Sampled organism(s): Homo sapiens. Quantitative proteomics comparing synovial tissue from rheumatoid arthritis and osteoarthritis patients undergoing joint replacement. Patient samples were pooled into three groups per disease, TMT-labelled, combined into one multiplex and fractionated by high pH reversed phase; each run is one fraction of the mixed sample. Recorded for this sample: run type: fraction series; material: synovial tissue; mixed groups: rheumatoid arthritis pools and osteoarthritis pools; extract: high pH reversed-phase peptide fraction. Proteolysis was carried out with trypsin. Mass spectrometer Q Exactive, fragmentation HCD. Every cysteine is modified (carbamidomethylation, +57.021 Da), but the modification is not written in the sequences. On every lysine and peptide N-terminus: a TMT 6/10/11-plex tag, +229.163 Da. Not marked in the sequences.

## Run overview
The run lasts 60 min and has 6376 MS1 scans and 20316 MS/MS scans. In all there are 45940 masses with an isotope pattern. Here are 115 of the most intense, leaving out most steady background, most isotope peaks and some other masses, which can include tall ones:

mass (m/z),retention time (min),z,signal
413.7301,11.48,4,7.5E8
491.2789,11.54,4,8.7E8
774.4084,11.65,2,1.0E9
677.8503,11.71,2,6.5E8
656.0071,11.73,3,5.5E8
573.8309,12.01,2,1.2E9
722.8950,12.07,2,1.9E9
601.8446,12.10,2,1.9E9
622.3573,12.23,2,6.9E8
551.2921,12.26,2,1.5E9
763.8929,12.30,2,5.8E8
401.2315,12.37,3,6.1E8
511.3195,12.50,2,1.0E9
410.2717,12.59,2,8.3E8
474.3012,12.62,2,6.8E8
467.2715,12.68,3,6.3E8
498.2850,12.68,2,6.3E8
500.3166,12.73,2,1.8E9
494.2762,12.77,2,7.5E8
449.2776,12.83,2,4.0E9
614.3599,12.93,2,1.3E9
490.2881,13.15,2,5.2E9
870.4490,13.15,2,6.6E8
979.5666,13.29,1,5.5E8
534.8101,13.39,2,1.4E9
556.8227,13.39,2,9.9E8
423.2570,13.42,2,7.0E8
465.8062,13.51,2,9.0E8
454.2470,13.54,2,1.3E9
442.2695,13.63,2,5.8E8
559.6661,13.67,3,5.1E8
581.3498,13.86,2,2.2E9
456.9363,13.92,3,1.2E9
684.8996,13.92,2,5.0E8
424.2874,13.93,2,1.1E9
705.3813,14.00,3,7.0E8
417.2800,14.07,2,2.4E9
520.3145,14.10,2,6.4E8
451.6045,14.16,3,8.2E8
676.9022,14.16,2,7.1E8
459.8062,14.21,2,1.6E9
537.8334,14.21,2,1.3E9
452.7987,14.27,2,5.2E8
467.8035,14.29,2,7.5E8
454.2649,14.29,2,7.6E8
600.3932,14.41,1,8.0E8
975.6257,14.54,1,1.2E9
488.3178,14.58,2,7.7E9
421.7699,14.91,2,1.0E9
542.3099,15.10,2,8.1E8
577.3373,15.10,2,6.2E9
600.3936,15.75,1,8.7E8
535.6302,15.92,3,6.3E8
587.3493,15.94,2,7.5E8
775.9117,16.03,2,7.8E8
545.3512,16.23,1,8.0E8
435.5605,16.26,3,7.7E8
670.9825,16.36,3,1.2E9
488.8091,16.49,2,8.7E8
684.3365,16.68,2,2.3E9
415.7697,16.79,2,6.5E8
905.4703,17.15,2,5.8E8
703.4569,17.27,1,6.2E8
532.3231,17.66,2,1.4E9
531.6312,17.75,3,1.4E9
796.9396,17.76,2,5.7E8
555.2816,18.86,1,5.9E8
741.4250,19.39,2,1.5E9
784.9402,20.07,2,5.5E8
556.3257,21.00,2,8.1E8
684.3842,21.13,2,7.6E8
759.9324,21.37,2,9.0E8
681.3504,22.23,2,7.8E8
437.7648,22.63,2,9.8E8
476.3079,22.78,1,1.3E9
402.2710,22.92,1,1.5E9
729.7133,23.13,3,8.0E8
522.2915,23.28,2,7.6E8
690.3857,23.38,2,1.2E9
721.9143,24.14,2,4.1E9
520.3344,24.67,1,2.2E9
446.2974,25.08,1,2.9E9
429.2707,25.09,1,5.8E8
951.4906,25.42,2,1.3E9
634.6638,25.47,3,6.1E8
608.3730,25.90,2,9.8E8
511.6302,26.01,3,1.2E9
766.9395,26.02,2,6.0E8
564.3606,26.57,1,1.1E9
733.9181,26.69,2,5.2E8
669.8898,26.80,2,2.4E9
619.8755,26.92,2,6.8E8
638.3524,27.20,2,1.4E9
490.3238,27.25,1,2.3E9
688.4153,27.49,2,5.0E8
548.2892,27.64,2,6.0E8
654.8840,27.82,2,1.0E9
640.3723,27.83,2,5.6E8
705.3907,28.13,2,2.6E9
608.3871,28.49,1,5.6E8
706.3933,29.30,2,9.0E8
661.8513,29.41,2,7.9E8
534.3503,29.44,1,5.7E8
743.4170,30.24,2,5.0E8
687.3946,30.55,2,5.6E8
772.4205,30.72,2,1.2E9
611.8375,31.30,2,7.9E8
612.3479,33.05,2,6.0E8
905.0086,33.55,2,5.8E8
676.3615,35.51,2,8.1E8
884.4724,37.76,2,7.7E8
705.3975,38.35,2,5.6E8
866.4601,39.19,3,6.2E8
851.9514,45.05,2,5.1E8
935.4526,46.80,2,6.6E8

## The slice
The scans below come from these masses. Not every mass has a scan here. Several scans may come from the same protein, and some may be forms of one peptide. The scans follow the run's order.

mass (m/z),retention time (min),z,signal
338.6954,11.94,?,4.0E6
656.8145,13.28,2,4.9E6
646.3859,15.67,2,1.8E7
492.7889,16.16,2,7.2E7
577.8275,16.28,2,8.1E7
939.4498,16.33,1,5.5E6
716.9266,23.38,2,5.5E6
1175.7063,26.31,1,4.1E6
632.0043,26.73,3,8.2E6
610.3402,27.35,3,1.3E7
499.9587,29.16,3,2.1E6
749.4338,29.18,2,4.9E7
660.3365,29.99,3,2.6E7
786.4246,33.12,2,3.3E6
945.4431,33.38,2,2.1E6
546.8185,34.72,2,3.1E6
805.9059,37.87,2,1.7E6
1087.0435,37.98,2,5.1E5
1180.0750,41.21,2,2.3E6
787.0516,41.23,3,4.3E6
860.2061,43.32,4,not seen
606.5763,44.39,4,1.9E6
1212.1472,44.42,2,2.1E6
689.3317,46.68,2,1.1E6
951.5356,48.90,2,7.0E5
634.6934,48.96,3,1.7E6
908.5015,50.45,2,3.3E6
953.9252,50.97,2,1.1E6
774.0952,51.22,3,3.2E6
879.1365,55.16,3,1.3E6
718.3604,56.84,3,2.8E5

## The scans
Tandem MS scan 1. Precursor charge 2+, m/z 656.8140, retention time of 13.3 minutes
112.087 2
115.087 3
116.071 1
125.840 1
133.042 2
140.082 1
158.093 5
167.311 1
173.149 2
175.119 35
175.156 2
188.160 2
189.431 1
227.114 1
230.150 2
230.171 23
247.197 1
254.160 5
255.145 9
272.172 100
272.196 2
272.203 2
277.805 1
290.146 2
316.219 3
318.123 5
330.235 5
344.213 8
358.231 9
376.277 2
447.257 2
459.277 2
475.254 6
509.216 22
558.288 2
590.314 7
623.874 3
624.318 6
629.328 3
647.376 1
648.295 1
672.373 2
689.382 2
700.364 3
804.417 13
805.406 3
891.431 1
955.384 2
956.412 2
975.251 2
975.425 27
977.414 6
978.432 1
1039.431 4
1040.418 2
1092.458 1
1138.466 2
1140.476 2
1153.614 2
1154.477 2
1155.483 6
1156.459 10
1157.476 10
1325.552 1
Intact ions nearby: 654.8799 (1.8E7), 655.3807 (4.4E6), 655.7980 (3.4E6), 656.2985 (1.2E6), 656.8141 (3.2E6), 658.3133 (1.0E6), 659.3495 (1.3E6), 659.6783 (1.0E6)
Candidates, best first:
* QTMVDSSCR (confidence 99%)
Peak labels: 175.119 = y1 | 230.171 = tag ion | 509.216 = y4 | 804.417 = b5 | 358.231 = b1 | 590.314 = b3 | 318.123 = y2-NH3 | 330.235 = a1 | 158.093 = y1-NH3 | 459.277 = b2 | 112.087 = imm. R-NH3 | 955.384 = y8 | 689.382 = b4 | 133.042 = imm. C(cam) | 891.431 = b6 | 648.295 = precursor-NH3++

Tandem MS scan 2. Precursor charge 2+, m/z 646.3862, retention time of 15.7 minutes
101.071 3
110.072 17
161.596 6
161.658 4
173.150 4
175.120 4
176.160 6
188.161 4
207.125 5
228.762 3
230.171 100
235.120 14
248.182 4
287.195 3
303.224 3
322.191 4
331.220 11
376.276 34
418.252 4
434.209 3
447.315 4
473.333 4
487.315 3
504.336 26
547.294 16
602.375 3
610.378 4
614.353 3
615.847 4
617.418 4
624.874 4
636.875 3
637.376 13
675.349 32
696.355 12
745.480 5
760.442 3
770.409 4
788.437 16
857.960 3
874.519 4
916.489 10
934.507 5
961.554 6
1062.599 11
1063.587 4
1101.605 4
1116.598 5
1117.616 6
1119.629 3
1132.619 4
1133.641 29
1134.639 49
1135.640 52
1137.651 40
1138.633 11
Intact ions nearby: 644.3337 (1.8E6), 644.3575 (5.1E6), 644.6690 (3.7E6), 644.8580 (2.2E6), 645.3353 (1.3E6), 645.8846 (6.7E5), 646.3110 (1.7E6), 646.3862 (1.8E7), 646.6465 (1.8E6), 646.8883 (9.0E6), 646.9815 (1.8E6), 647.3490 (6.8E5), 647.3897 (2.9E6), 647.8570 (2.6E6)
Candidates, best first:
* TSQEGALK (confidence 20%)
* TSEQGALK (confidence 10%)
* something unlisted (confidence 70%)
These differ by one swap of neighbours.
Peak labels (first sequence): 230.171 = tag ion | 376.276 = y1 | 675.349 = b4 | 637.376 = precursor-H2O++ | 331.220 = b1 | 916.489 = b7 | 961.554 = y7 | 874.519 = y6 | 418.252 = b2 | 617.418 = y4 | 303.224 = a1 | 101.071 = imm. Q

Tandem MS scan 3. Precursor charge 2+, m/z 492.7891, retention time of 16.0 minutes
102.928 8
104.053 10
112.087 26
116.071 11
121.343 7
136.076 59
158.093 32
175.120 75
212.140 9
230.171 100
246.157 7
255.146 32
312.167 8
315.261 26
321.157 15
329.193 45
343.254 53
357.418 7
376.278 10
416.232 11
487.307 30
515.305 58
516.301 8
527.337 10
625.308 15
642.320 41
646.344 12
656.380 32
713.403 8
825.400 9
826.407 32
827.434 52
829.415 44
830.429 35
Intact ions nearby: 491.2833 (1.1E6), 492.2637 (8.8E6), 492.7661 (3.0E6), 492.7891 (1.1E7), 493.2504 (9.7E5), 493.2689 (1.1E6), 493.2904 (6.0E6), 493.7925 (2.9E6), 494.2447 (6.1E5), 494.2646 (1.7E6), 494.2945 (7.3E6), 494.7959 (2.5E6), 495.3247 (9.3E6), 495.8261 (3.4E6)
Candidates, best first:
* LPSEGPR (confidence 65%)
* something unlisted (confidence 35%)
Peak labels: 230.171 = tag ion | 175.120 = y1 | 343.254 = b1 | 329.193 = y3 | 642.320 = y6 | 158.093 = y1-NH3 | 656.380 = b4 | 255.146 = y2-NH3 | 315.261 = a1 | 112.087 = imm. R-NH3 | 527.337 = b3 | 713.403 = b5 | 312.167 = y3-NH3

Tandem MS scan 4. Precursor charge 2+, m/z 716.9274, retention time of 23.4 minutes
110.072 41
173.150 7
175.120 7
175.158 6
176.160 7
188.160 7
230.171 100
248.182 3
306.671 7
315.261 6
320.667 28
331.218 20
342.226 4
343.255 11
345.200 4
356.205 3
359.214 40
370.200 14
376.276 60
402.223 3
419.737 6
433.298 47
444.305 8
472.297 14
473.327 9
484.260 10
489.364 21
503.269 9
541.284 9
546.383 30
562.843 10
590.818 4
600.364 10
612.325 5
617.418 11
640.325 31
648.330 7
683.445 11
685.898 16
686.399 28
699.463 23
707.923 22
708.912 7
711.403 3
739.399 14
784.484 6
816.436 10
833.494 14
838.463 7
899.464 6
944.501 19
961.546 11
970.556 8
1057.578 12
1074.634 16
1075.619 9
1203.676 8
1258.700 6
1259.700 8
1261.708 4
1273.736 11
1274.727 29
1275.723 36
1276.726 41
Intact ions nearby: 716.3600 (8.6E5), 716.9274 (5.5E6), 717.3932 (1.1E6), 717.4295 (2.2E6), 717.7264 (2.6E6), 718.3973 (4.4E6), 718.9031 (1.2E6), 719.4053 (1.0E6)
Candidates, best first:
* ELQDTQLK (confidence 99%)
Peak labels: 230.171 = tag ion | 376.276 = y1 | 359.214 = b1 | 707.923 = precursor-H2O++ | 489.364 = y2 | 331.218 = a1 | 944.501 = b6 | 1074.634 = y7 | 472.297 = b2 | 833.494 = y5 | 1057.578 = b7 | 961.546 = y6 | 617.418 = y3 | 816.436 = b5 | 600.364 = b3 | 444.305 = a2

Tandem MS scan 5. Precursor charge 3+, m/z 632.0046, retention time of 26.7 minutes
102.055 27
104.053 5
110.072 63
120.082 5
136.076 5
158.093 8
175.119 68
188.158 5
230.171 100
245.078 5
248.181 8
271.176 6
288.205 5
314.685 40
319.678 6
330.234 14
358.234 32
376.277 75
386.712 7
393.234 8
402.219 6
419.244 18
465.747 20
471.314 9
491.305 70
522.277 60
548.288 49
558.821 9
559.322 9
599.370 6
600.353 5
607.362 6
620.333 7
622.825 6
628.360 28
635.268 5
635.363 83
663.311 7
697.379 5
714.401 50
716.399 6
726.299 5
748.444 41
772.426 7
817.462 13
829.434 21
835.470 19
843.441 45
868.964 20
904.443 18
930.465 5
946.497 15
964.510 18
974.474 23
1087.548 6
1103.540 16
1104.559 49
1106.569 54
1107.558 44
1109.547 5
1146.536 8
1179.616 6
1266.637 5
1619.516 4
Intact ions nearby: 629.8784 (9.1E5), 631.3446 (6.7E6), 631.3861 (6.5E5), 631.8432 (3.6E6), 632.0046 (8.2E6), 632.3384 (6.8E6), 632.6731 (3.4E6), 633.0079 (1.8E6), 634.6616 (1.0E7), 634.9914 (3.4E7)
Candidates, best first:
* YELISETGGSHDK (confidence 99%)
Peak labels: 230.171 = tag ion | 635.363 = b3 | 376.277 = y1 | 491.305 = y2 | 110.072 = imm. H | 522.277 = b2 | 748.444 = b4 | 314.685 = y3++ | 628.360 = y3 | 102.055 = imm. E | 829.434 = y6 | 465.747 = y7++ | 835.470 = b5 | 964.510 = b6 | 946.497 = b6-H2O | 817.462 = b5-H2O | 393.234 = b1 | 772.426 = y5 | 386.712 = y5++ | 1179.616 = b9 | 607.362 = a3 | 1266.637 = b10 | 697.379 = y4-H2O | 136.076 = imm. Y

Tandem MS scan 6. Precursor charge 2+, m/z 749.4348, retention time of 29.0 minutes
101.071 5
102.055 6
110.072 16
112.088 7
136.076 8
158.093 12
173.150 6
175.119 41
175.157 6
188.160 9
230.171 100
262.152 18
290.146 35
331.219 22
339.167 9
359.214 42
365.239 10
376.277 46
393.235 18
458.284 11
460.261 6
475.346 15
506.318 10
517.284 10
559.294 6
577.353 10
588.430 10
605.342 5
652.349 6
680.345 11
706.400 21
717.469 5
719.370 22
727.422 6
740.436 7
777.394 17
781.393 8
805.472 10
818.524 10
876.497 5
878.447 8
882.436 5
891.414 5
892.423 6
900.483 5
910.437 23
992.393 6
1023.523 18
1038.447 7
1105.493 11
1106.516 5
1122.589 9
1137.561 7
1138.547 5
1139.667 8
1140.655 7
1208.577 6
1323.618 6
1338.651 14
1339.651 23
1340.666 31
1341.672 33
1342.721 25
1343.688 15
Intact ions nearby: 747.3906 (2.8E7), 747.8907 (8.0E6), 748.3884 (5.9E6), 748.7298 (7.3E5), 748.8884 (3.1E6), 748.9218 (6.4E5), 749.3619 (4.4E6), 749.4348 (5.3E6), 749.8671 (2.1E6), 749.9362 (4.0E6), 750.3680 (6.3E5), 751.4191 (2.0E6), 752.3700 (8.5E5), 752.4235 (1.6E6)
Candidates, best first:
* ETGYTELVK (confidence 99%)
Peak labels: 230.171 = tag ion | 376.277 = y1 | 359.214 = b1 | 910.437 = b6 | 331.219 = a1 | 1023.523 = b7 | 475.346 = y2 | 680.345 = b4 | 588.430 = y3 | 818.524 = y5 | 517.284 = b3 | 1122.589 = b8 | 781.393 = b5 | 136.076 = imm. Y | 892.423 = b6-H2O | 460.261 = b2 | 652.349 = a4 | 102.055 = imm. E | 717.469 = y4

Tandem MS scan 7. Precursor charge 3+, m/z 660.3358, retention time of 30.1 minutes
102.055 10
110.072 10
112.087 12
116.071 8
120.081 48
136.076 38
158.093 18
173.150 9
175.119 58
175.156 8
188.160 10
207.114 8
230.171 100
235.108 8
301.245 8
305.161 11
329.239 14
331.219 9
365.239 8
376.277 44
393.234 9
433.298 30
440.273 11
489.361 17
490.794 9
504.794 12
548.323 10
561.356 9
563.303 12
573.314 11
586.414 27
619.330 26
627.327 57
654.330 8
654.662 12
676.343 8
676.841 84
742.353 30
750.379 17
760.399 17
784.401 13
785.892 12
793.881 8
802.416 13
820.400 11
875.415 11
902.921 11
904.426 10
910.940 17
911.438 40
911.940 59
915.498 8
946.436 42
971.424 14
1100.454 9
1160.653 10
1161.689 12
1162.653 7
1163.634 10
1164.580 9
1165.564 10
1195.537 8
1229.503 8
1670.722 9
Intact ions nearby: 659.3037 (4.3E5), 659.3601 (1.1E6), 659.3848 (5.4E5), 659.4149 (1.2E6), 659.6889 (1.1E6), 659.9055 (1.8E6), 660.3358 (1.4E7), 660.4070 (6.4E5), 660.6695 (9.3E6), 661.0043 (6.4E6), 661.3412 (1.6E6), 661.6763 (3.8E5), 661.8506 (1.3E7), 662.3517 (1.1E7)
Candidates, best first:
* YKEENDDFASFR (confidence 99%)
Peak labels: 230.171 = tag ion | 676.841 = b7++ | 175.119 = y1 | 627.327 = y5 | 120.081 = imm. F | 136.076 = imm. Y | 742.353 = y6 | 619.330 = b6++ | 158.093 = y1-NH3 | 750.379 = b8++ | 971.424 = y8 | 504.794 = b4++ | 654.662 = precursor-NH3+++ | 785.892 = b9++ | 112.087 = imm. R-NH3 | 820.400 = b10-H2O++ | 305.161 = y2-NH3 | 440.273 = b3++ | 102.055 = imm. E | 393.234 = b1 | 207.114 = SF-CO internal | 235.108 = SF internal | 654.330 = precursor-H2O+++ | 793.881 = y11++ | 1229.503 = y10 | 365.239 = a1

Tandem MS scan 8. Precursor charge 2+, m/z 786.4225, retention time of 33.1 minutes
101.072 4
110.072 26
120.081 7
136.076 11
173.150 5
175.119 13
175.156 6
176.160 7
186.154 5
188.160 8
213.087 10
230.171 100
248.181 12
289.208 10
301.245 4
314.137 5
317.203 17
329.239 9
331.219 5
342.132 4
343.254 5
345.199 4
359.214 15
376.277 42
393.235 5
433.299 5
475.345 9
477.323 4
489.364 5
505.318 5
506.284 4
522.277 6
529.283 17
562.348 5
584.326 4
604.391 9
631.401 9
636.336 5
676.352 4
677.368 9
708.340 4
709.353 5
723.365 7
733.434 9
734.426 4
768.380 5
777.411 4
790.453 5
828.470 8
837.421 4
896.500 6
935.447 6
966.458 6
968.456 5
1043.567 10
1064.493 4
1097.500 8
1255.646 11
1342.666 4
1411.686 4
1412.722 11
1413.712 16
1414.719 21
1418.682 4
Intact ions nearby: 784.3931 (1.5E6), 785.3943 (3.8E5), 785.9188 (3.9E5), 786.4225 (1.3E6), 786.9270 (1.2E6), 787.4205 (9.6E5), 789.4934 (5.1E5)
Candidates, best first:
* SPDFYEEVK (confidence 99%)
Peak labels: 230.171 = tag ion | 376.277 = y1 | 529.283 = b3 | 317.203 = b1 | 1255.646 = y8 | 136.076 = imm. Y | 1043.567 = y6 | 289.208 = a1 | 604.391 = y3 | 475.345 = y2 | 733.434 = y4 | 1097.500 = b7 | 120.081 = imm. F | 896.500 = y5 | 968.456 = b6 | 676.352 = b4 | 777.411 = precursor-H2O++

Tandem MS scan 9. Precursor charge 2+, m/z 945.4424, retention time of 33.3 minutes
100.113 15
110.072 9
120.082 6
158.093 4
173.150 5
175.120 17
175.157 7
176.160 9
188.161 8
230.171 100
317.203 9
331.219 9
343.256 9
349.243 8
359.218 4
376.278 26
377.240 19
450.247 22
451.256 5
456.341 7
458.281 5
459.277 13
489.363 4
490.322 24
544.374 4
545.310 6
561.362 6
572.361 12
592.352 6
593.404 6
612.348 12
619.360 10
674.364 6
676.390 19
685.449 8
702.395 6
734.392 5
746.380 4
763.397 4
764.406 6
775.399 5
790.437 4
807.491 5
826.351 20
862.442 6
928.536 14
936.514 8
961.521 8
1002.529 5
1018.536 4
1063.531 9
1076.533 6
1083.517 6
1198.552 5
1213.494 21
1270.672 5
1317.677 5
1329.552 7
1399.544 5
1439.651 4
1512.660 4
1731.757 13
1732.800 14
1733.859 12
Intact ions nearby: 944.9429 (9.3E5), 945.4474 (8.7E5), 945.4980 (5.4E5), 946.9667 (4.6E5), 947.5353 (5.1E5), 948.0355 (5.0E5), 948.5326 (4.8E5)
Candidates, best first:
* FLADGGSADTCDQFR isolated at M+1 (confidence 99%)
Peak labels: 230.171 = tag ion | 490.322 = b2 | 450.247 = y3 | 1213.494 = y11 | 826.351 = y6 | 377.240 = b1 | 676.390 = b4 | 175.120 = y1 | 1063.531 = b9 | 349.243 = a1 | 120.082 = imm. F | 561.362 = b3 | 1439.651 = b12 | 158.093 = y1-NH3 | 790.437 = b6

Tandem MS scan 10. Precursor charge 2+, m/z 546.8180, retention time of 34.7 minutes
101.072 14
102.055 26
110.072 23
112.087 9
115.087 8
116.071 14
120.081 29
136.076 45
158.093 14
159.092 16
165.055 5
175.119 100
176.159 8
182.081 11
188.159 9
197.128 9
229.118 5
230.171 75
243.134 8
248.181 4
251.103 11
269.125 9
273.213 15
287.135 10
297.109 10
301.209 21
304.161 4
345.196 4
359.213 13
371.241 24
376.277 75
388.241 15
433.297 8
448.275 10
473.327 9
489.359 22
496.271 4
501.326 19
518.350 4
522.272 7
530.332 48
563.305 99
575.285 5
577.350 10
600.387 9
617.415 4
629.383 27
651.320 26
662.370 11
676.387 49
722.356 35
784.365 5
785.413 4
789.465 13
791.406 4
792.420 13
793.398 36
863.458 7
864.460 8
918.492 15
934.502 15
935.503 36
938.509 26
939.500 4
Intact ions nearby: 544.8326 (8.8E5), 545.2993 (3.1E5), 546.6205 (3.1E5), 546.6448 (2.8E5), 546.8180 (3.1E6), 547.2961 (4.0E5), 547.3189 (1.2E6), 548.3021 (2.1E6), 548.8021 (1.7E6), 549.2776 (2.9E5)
Candidates, best first:
* AFDIIER (confidence 99%)
Peak labels: 175.119 = y1 | 563.305 = b3 | 230.171 = tag ion | 676.387 = b4 | 530.332 = y4 | 120.081 = imm. F | 102.055 = imm. E | 301.209 = b1 | 273.213 = a1 | 158.093 = y1-NH3 | 789.465 = b5 | 792.420 = y6 | 287.135 = y2-NH3 | 448.275 = b2 | 112.087 = imm. R-NH3 | 304.161 = y2

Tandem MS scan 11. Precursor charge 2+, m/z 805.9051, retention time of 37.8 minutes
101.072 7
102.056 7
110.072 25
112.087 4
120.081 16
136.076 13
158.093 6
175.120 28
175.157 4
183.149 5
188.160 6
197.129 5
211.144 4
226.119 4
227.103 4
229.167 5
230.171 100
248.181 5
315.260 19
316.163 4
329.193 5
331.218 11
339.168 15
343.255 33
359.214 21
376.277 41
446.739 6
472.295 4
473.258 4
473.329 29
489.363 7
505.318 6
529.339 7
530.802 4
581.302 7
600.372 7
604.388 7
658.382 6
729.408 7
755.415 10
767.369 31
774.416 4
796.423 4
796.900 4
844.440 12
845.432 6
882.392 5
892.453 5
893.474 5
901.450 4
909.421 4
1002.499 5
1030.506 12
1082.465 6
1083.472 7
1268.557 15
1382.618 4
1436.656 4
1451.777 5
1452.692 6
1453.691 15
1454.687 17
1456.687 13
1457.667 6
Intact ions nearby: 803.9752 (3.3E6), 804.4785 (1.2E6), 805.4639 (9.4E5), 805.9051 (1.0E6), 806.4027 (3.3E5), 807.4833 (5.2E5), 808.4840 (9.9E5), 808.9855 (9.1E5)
Candidates, best first:
* LWAEDGEFTSAR (confidence 99%)
Peak labels: 230.171 = tag ion | 343.255 = b1 | 767.369 = y7 | 175.120 = y1 | 315.260 = a1 | 120.081 = imm. F | 1268.557 = y11 | 844.440 = b5 | 1030.506 = b7 | 581.302 = y5 | 529.339 = b2 | 1083.472 = y10 M+1 | 102.056 = imm. E | 600.372 = b3 | 729.408 = b4 | 158.093 = y1-NH3 | 1082.465 = y10 | 882.392 = y8 | 316.163 = y3-NH3 | 112.087 = imm. R-NH3 | 796.900 = precursor-H2O++ | 901.450 = b6

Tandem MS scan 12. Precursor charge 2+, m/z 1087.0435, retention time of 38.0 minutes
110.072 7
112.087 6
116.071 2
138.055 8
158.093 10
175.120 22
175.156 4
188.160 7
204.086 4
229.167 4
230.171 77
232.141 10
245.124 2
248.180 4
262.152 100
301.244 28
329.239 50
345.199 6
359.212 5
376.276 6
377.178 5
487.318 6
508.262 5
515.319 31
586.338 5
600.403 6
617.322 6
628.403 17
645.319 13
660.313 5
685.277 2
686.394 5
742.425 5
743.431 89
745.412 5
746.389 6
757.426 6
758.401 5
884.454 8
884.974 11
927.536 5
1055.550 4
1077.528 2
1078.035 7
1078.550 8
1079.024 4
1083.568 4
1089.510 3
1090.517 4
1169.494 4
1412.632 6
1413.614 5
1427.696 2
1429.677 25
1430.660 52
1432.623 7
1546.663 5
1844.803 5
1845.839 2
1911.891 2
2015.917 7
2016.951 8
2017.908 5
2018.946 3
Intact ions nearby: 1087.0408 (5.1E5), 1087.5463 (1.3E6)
Candidates, best first:
* VWLDPNETNEIANAN[+0.9840]SR (confidence 99%)
Peak labels: 262.152 = y2 | 743.431 = b4 | 230.171 = tag ion | 1430.660 = y13 | 329.239 = b1 | 515.319 = b2 | 301.244 = a1 | 175.120 = y1 | 628.403 = b3 | 158.093 = y1-NH3 | 1078.035 = precursor-H2O++ | 112.087 = imm. R-NH3 | 600.403 = a3 | 1412.632 = y13-H2O | 377.178 = y3 | 1413.614 = y13-NH3 | 1090.517 = y10 | 1083.568 = b7 | 685.277 = PNETNE internal | 245.124 = y2-NH3 | 1427.696 = b10

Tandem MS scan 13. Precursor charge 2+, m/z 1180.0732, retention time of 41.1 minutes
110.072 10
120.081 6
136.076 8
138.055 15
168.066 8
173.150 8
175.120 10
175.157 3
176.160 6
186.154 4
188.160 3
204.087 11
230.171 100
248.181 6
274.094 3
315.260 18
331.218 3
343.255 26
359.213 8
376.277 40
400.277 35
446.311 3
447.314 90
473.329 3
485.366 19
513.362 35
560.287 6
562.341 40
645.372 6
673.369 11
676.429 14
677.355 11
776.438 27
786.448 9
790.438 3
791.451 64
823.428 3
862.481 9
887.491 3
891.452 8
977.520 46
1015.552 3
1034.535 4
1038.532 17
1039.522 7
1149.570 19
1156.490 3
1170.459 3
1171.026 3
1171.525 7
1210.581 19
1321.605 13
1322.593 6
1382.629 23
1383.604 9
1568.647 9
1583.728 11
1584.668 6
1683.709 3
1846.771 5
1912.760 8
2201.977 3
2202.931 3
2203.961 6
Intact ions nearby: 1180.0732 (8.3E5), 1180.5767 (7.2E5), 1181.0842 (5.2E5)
Candidates, best first:
* LGIYDADGDGDFDVDDAK (confidence 99%)
Peak labels: 230.171 = tag ion | 447.314 = y2 | 791.451 = b5 | 977.520 = b7 | 562.341 = y3 | 376.277 = y1 | 400.277 = b2 | 513.362 = b3 | 776.438 = y5 | 343.255 = b1 | 1382.629 = y11 | 485.366 = a3 | 1210.581 = y9 | 1149.570 = b9 | 315.260 = a1 | 1038.532 = y7 | 676.429 = b4 | 1321.605 = b11 | 1583.728 = b13 | 862.481 = b6 | 136.076 = imm. Y | 891.452 = y6 | 120.081 = imm. F | 1846.771 = y15 | 1034.535 = b8 | 1683.709 = y14

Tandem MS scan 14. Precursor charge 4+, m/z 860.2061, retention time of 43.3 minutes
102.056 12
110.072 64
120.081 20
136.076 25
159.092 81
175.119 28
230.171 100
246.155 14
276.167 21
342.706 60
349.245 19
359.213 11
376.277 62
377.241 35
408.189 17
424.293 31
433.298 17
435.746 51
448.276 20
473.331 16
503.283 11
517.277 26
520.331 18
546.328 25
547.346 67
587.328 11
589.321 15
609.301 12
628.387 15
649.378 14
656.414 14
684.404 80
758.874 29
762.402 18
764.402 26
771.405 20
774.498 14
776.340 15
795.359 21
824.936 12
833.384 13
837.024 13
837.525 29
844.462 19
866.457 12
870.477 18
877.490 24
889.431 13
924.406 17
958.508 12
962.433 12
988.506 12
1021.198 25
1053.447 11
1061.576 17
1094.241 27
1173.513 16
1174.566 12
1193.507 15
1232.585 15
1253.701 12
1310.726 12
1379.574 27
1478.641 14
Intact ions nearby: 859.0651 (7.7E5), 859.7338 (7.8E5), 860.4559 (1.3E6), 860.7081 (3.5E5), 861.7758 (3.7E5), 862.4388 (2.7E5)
Candidates, best first:
* FPDEDEILEKDEALEDEDNKK (confidence 90%)
Peak labels: 230.171 = tag ion | 376.277 = y1 | 377.241 = b1 | 424.293 = y3++ | 546.328 = y5++ | 1021.198 = y20+++ | 120.081 = imm. F | 349.245 = a1 | 589.321 = b3 | 833.384 = b5 | 102.056 = imm. E | 962.433 = b6
Probable second peptide in the scan: AFVHWYVGEGM[+15.9949]EEGEFSEAR/3 at m/z 859.07, with 175.119 = y1 | 246.155 = y2 | 448.276 = b2 | 547.346 = b3 | 609.301 = y5 | 684.404 = b4 | 924.406 = y8 | 1053.447 = y9

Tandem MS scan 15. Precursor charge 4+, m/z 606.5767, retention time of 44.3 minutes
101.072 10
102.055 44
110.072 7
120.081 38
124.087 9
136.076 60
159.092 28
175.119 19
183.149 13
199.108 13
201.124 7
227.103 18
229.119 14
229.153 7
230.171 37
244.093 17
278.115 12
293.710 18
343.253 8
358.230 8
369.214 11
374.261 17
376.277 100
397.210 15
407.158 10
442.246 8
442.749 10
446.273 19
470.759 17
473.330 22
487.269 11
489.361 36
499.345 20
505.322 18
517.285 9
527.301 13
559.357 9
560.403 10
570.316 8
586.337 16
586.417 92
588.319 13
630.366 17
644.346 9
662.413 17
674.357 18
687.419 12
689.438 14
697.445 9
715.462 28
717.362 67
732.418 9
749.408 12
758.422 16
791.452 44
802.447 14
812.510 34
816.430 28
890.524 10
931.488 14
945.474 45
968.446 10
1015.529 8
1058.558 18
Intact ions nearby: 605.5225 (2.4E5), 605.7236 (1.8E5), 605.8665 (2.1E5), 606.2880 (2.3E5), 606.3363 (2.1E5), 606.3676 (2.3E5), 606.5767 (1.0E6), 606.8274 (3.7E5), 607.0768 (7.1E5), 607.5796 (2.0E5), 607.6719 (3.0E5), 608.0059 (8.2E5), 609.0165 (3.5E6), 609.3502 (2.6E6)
Candidates, best first:
* QETEVELYNEFPEPIK (confidence 99%)
Peak labels: 376.277 = y1 | 586.417 = y3 | 717.362 = b4 | 136.076 = imm. Y | 945.474 = b6 | 102.055 = imm. E | 120.081 = imm. F | 230.171 = tag ion | 489.361 = y2 | 812.510 = y5 | 816.430 = b5 | 715.462 = y4 | 293.710 = y3++ | 674.357 = y9-H2O++ | 227.103 = PE internal | 1058.558 = b7 | 244.093 = NE internal | 229.119 = EV internal | 199.108 = PE-CO internal | 588.319 = b3 | 278.115 = YN internal | 487.269 = b2 | 101.072 = imm. Q | 407.158 = YNE internal | 697.445 = y4-H2O | 358.230 = b1 | 201.124 = EV-CO internal

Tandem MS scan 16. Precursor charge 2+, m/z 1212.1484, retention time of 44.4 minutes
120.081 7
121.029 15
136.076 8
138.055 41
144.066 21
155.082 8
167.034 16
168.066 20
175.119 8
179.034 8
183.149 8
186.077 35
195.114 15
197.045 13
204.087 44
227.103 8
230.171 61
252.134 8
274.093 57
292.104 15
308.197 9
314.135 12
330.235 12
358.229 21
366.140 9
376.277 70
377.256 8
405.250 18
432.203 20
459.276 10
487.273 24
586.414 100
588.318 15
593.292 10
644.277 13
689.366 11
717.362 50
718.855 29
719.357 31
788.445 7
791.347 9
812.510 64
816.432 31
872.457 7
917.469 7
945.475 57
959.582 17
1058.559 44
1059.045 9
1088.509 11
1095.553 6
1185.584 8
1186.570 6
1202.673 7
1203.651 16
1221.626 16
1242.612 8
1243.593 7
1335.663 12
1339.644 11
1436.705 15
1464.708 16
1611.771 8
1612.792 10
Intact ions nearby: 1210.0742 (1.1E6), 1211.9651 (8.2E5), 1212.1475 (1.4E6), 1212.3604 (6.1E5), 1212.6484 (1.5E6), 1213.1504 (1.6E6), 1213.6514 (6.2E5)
Same neutral mass as scan 15, at another charge and at about the same time. Shared peaks include that scan's b3, b4, b5, b6, b7, y1, y3 and y5.
Candidates, best first:
* QETEVELYNEFPEPIK (confidence 99%)
Peak labels: 586.414 = y3 | 376.277 = y1 | 812.510 = y5 | 230.171 = tag ion | 945.475 = b6 | 717.362 = b4 | 1058.559 = b7 | 816.432 = b5 | 487.273 = b2 | 358.229 = b1 | 959.582 = y6 | 1221.626 = b8 | 1464.708 = b10 | 1436.705 = a10 | 588.318 = b3 | 1335.663 = b9 | 330.235 = a1 | 689.366 = a4 | 459.276 = a2 | 227.103 = PE internal | 1611.771 = b11 | 136.076 = imm. Y | 1202.673 = y8 | 120.081 = imm. F

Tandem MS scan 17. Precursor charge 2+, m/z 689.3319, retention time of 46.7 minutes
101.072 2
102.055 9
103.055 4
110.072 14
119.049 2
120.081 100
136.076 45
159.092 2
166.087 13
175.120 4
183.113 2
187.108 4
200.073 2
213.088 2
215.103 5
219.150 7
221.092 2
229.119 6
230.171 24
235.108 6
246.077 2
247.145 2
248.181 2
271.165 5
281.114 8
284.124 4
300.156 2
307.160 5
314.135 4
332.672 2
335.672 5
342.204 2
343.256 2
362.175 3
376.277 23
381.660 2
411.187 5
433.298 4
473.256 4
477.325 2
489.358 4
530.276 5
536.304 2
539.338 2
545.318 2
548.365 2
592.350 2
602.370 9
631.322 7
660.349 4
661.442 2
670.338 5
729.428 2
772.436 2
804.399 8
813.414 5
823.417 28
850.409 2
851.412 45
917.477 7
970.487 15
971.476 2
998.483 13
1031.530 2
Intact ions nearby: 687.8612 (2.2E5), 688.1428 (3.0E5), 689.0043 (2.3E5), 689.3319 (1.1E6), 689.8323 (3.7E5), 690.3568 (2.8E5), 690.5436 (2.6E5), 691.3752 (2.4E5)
Candidates, best first:
* GGEGTGYFVDF (confidence 99%)
Peak labels: 120.081 = imm. F | 136.076 = imm. Y | 851.412 = b7 | 823.417 = a7 | 230.171 = tag ion | 970.487 = a8 | 998.483 = b8 | 166.087 = y1 | 102.055 = imm. E | 281.114 = y2 | 219.150 = FV-CO internal | 631.322 = b5 | 215.103 = VD internal | 670.338 = b6-H2O | 530.276 = b4 | 473.256 = b3 | 187.108 = VD-CO internal | 362.175 = y3-H2O | 221.092 = GY internal | 247.145 = FV internal

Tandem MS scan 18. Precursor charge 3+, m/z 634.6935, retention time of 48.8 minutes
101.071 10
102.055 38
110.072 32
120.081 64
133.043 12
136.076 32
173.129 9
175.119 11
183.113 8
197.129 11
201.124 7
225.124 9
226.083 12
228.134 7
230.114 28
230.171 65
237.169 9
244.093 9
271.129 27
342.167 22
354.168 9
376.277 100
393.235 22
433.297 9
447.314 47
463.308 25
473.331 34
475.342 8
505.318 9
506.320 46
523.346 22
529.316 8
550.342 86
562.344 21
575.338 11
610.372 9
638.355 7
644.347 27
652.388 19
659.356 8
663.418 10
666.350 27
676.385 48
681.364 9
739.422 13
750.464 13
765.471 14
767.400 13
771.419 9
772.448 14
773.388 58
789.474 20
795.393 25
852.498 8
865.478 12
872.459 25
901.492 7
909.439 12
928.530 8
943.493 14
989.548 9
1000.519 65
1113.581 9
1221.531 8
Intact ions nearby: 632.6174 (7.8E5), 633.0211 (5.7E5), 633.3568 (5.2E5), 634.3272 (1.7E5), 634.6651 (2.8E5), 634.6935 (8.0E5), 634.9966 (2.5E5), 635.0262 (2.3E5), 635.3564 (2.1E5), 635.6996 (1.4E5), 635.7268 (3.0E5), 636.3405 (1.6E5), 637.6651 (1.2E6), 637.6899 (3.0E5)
Candidates, best first:
* EGLDEVAGIINDAK (confidence 99%)
Peak labels: 376.277 = y1 | 230.171 = tag ion | 1000.519 = b8 | 773.388 = b5 | 676.385 = y4 | 447.314 = y2 | 102.055 = imm. E | 644.347 = b4 | 872.459 = b6 | 562.344 = y3 | 789.474 = y5 | 772.448 = y5-NH3 | 943.493 = b7 | 529.316 = b3 | 659.356 = y4-NH3 | 228.134 = VAG internal
Probable second peptide in the scan: YICENQDSISSK/3 at m/z 634.66, with 463.308 = y2 | 506.320 = b2 | 550.342 = y3 | 666.350 = b3 | 750.464 = y5 | 795.393 = b4 | 909.439 = b5

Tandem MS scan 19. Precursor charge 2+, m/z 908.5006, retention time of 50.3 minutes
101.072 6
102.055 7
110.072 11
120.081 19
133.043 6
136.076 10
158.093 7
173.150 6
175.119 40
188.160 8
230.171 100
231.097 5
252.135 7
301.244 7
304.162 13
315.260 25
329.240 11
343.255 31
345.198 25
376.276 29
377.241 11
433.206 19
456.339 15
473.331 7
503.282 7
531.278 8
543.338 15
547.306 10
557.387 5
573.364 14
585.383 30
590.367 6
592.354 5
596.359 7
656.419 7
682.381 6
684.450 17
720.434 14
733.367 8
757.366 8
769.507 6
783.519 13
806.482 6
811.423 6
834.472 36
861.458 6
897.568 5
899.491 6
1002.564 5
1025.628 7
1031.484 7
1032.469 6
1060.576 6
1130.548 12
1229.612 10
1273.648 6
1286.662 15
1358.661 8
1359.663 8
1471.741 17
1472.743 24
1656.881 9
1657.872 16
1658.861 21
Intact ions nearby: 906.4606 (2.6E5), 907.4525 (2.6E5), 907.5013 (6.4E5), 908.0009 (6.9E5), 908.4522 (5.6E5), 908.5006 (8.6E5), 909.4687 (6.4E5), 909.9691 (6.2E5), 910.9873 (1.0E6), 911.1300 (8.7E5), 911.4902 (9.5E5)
Candidates, best first:
* VVDLLAQDADIVCR (confidence 90%)
Peak labels: 230.171 = tag ion | 175.119 = y1 | 543.338 = b3 | 329.240 = b1 | 547.306 = y4 | 733.367 = y6 | 301.244 = a1 | 656.419 = b4 | 158.093 = y1-NH3 | 769.507 = b5 | 1273.648 = y11 | 133.043 = imm. C(cam) | 101.072 = imm. Q | 899.491 = precursor-H2O++

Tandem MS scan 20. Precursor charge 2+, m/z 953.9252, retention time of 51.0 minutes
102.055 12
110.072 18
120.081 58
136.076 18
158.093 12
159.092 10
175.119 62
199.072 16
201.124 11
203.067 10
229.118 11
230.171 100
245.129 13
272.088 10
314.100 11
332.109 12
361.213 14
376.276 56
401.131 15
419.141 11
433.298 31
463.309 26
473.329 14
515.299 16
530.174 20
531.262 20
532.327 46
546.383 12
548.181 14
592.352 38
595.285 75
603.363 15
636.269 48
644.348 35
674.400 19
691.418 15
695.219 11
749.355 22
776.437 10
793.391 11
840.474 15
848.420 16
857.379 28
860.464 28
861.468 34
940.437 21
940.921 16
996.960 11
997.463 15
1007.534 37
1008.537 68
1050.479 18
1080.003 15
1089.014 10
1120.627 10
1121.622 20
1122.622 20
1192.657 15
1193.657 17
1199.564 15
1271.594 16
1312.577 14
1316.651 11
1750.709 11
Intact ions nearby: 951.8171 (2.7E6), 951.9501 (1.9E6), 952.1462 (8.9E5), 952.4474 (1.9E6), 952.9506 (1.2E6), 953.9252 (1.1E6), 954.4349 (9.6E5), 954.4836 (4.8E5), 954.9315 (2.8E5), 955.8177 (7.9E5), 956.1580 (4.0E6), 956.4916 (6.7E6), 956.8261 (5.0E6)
Candidates, best first:
* MCDLVSDFDGFSER (confidence 90%)
Peak labels: 230.171 = tag ion | 595.285 = y5 | 175.119 = y1 | 120.081 = imm. F | 636.269 = b3 | 857.379 = y7 | 749.355 = b4 | 1050.479 = b7 | 848.420 = b5 | 1271.594 = y11 | 1312.577 = b9 | 361.213 = b1 | 102.055 = imm. E | 158.093 = y1-NH3

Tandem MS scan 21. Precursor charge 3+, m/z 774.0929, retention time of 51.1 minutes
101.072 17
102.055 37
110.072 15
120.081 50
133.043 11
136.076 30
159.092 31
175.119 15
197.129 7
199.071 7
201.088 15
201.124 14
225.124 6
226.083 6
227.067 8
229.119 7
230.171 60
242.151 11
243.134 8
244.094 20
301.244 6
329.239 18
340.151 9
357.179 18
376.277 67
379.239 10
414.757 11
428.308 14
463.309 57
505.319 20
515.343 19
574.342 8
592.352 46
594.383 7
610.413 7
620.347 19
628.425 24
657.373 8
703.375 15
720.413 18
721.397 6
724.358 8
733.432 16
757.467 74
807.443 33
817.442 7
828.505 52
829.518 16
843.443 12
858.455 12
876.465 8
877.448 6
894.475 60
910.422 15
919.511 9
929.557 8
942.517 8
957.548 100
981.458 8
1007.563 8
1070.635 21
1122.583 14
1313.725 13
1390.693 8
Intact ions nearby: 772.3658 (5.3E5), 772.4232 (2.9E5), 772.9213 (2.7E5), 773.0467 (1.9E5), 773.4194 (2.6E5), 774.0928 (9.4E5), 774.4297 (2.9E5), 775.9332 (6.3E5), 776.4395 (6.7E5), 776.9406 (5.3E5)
Candidates, best first:
* VVSLEAELQDISSQESK (confidence 99%)
Peak labels: 957.548 = b7 | 757.467 = b5 | 376.277 = y1 | 230.171 = tag ion | 894.475 = y6 | 463.309 = y2 | 828.505 = b6 | 592.352 = y3 | 102.055 = imm. E | 807.443 = y5 | 628.425 = b4 | 1070.635 = b8 | 244.094 = QD internal | 515.343 = b3 | 357.179 = LQD internal | 329.239 = b1 | 720.413 = y4 | 101.072 = imm. Q | 201.088 = EA internal | 428.308 = b2 | 1122.583 = y8 | 201.124 = SL internal | 1313.725 = b10 | 242.151 = LQ internal | 1007.563 = y7 | 929.557 = a7 | 243.134 = LE internal | 574.342 = y3-H2O | 876.465 = y6-H2O | 610.413 = b4-H2O | 229.119 = DI internal | 877.448 = y6-NH3 | 225.124 = LE-H2O internal | 301.244 = a1

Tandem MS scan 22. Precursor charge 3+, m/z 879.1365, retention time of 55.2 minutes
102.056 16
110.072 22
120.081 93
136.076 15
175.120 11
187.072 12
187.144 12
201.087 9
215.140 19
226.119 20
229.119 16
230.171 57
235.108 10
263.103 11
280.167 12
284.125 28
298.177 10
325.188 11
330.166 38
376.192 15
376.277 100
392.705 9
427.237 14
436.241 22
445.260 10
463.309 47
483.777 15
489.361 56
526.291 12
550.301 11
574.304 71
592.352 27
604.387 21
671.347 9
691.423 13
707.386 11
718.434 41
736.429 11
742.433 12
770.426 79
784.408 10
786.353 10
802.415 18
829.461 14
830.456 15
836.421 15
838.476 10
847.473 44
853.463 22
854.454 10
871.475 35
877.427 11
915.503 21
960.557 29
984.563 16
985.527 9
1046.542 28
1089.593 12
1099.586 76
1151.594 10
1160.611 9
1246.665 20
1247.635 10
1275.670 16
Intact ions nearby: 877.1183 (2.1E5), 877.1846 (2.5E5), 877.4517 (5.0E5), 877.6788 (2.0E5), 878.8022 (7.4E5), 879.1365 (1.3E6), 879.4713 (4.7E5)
Candidates, best first:
* SQEPVTLDFLDAELENDIK isolated at M+1 (confidence 99%)
Peak labels: 376.277 = y1 | 120.081 = imm. F | 770.426 = b5 | 1099.586 = b8 | 574.304 = b3 | 230.171 = tag ion | 489.361 = y2 | 847.473 = y5 | 718.434 = y4 | 330.166 = TLD internal | 871.475 = b6 | 960.557 = y6 | 853.463 = b6-H2O | 604.387 = y3 | 1246.665 = b9 | 215.140 = TL internal | 1275.670 = y9 | 229.119 = LD internal | 984.563 = b7 | 102.056 = imm. E | 829.461 = y5-H2O | 526.291 = PVTLD internal | 742.433 = a5 | 280.167 = PVT-H2O internal | 1089.593 = y7 | 187.144 = TL-CO internal | 187.072 = DA internal | 263.103 = DF internal | 235.108 = DF-CO internal | 854.454 = b6-NH3 | 298.177 = PVT internal | 445.260 = b2 | 201.087 = AE internal

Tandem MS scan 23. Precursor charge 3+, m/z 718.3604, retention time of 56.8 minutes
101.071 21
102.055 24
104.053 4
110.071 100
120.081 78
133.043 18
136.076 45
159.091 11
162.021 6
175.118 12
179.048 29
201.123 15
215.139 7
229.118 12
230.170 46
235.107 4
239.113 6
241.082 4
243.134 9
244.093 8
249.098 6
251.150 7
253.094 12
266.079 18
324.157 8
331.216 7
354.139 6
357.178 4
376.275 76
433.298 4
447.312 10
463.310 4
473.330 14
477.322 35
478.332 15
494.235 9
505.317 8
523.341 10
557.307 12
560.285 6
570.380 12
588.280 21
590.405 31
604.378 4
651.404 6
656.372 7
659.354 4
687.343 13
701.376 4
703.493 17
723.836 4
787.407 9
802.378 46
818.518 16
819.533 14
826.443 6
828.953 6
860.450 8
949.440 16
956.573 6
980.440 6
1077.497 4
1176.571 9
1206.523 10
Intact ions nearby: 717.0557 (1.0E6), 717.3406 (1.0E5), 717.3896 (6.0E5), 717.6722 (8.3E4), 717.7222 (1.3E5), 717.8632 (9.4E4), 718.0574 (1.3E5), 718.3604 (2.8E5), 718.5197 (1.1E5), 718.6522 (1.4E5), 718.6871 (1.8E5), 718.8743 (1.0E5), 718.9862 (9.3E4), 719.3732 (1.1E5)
Candidates, best first: no confident match

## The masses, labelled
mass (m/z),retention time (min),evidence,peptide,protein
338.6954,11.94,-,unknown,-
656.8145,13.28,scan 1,QTMVDSSCR,VWF
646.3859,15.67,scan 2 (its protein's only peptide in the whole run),TSQEGALK (only a guess),"MSANTD3, if the peptide is right (rests on one peptide)"
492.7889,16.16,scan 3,LPSEGPR (uncertain),-
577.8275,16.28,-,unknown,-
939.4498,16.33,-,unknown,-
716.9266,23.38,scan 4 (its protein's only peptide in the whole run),ELQDTQLK,HIP1 (rests on one peptide)
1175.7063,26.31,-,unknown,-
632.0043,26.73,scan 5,YELISETGGSHDK,ILF3 (or a close relative)
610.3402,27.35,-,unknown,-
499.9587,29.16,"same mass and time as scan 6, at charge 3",ETGYTELVK,ASPH
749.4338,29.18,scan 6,ETGYTELVK,ASPH
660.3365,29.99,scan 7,YKEENDDFASFR,HRG
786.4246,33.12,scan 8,SPDFYEEVK,DOCK8
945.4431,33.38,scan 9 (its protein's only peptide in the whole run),FLADGGSADTCDQFR isolated at M+1,ANKRD2 (rests on one peptide)
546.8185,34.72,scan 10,AFDIIER,NUP93
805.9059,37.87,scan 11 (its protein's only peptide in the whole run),LWAEDGEFTSAR,PALM2AKAP2 (rests on one peptide)
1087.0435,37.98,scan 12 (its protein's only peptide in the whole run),VWLDPNETNEIANAN[+0.9840]SR,RPL19 (rests on one peptide)
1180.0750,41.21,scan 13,LGIYDADGDGDFDVDDAK,ASPH
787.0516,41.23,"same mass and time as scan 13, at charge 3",LGIYDADGDGDFDVDDAK,ASPH
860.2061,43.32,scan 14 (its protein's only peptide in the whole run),FPDEDEILEKDEALEDEDNKK,EIF2S2 (rests on one peptide)
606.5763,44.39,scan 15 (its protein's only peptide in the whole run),QETEVELYNEFPEPIK,RAB7A (rests on one peptide)
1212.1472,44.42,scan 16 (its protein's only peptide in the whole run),QETEVELYNEFPEPIK,RAB7A (rests on one peptide)
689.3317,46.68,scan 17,GGEGTGYFVDF,HRG
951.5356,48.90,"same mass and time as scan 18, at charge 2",EGLDEVAGIINDAK,CKAP5
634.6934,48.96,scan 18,EGLDEVAGIINDAK,CKAP5
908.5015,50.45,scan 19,VVDLLAQDADIVCR,ADSS2
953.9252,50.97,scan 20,MCDLVSDFDGFSER,ADSS2
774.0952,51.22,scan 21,VVSLEAELQDISSQESK,MYO18A
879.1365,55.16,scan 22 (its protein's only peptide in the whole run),SQEPVTLDFLDAELENDIK isolated at M+1,CACNA2D1 (rests on one peptide)
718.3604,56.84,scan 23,unknown,-

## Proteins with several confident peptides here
- Scans 6 and 13: 2 peptides of Aspartyl/asparaginyl beta-hydroxylase (ASPH, Q12797). These scans cover residues 87-104 and 580-588 of its 758 residues.
- Scans 7 and 17: 2 peptides of Histidine-rich glycoprotein (HRG, P04196). These scans cover residues 165-176 and 188-198 of its 525 residues.
- Scans 19 and 20: 2 peptides of Adenylosuccinate synthetase isozyme 2 (ADSS2, P30520). These scans cover residues 46-59 and 181-194 of its 456 residues.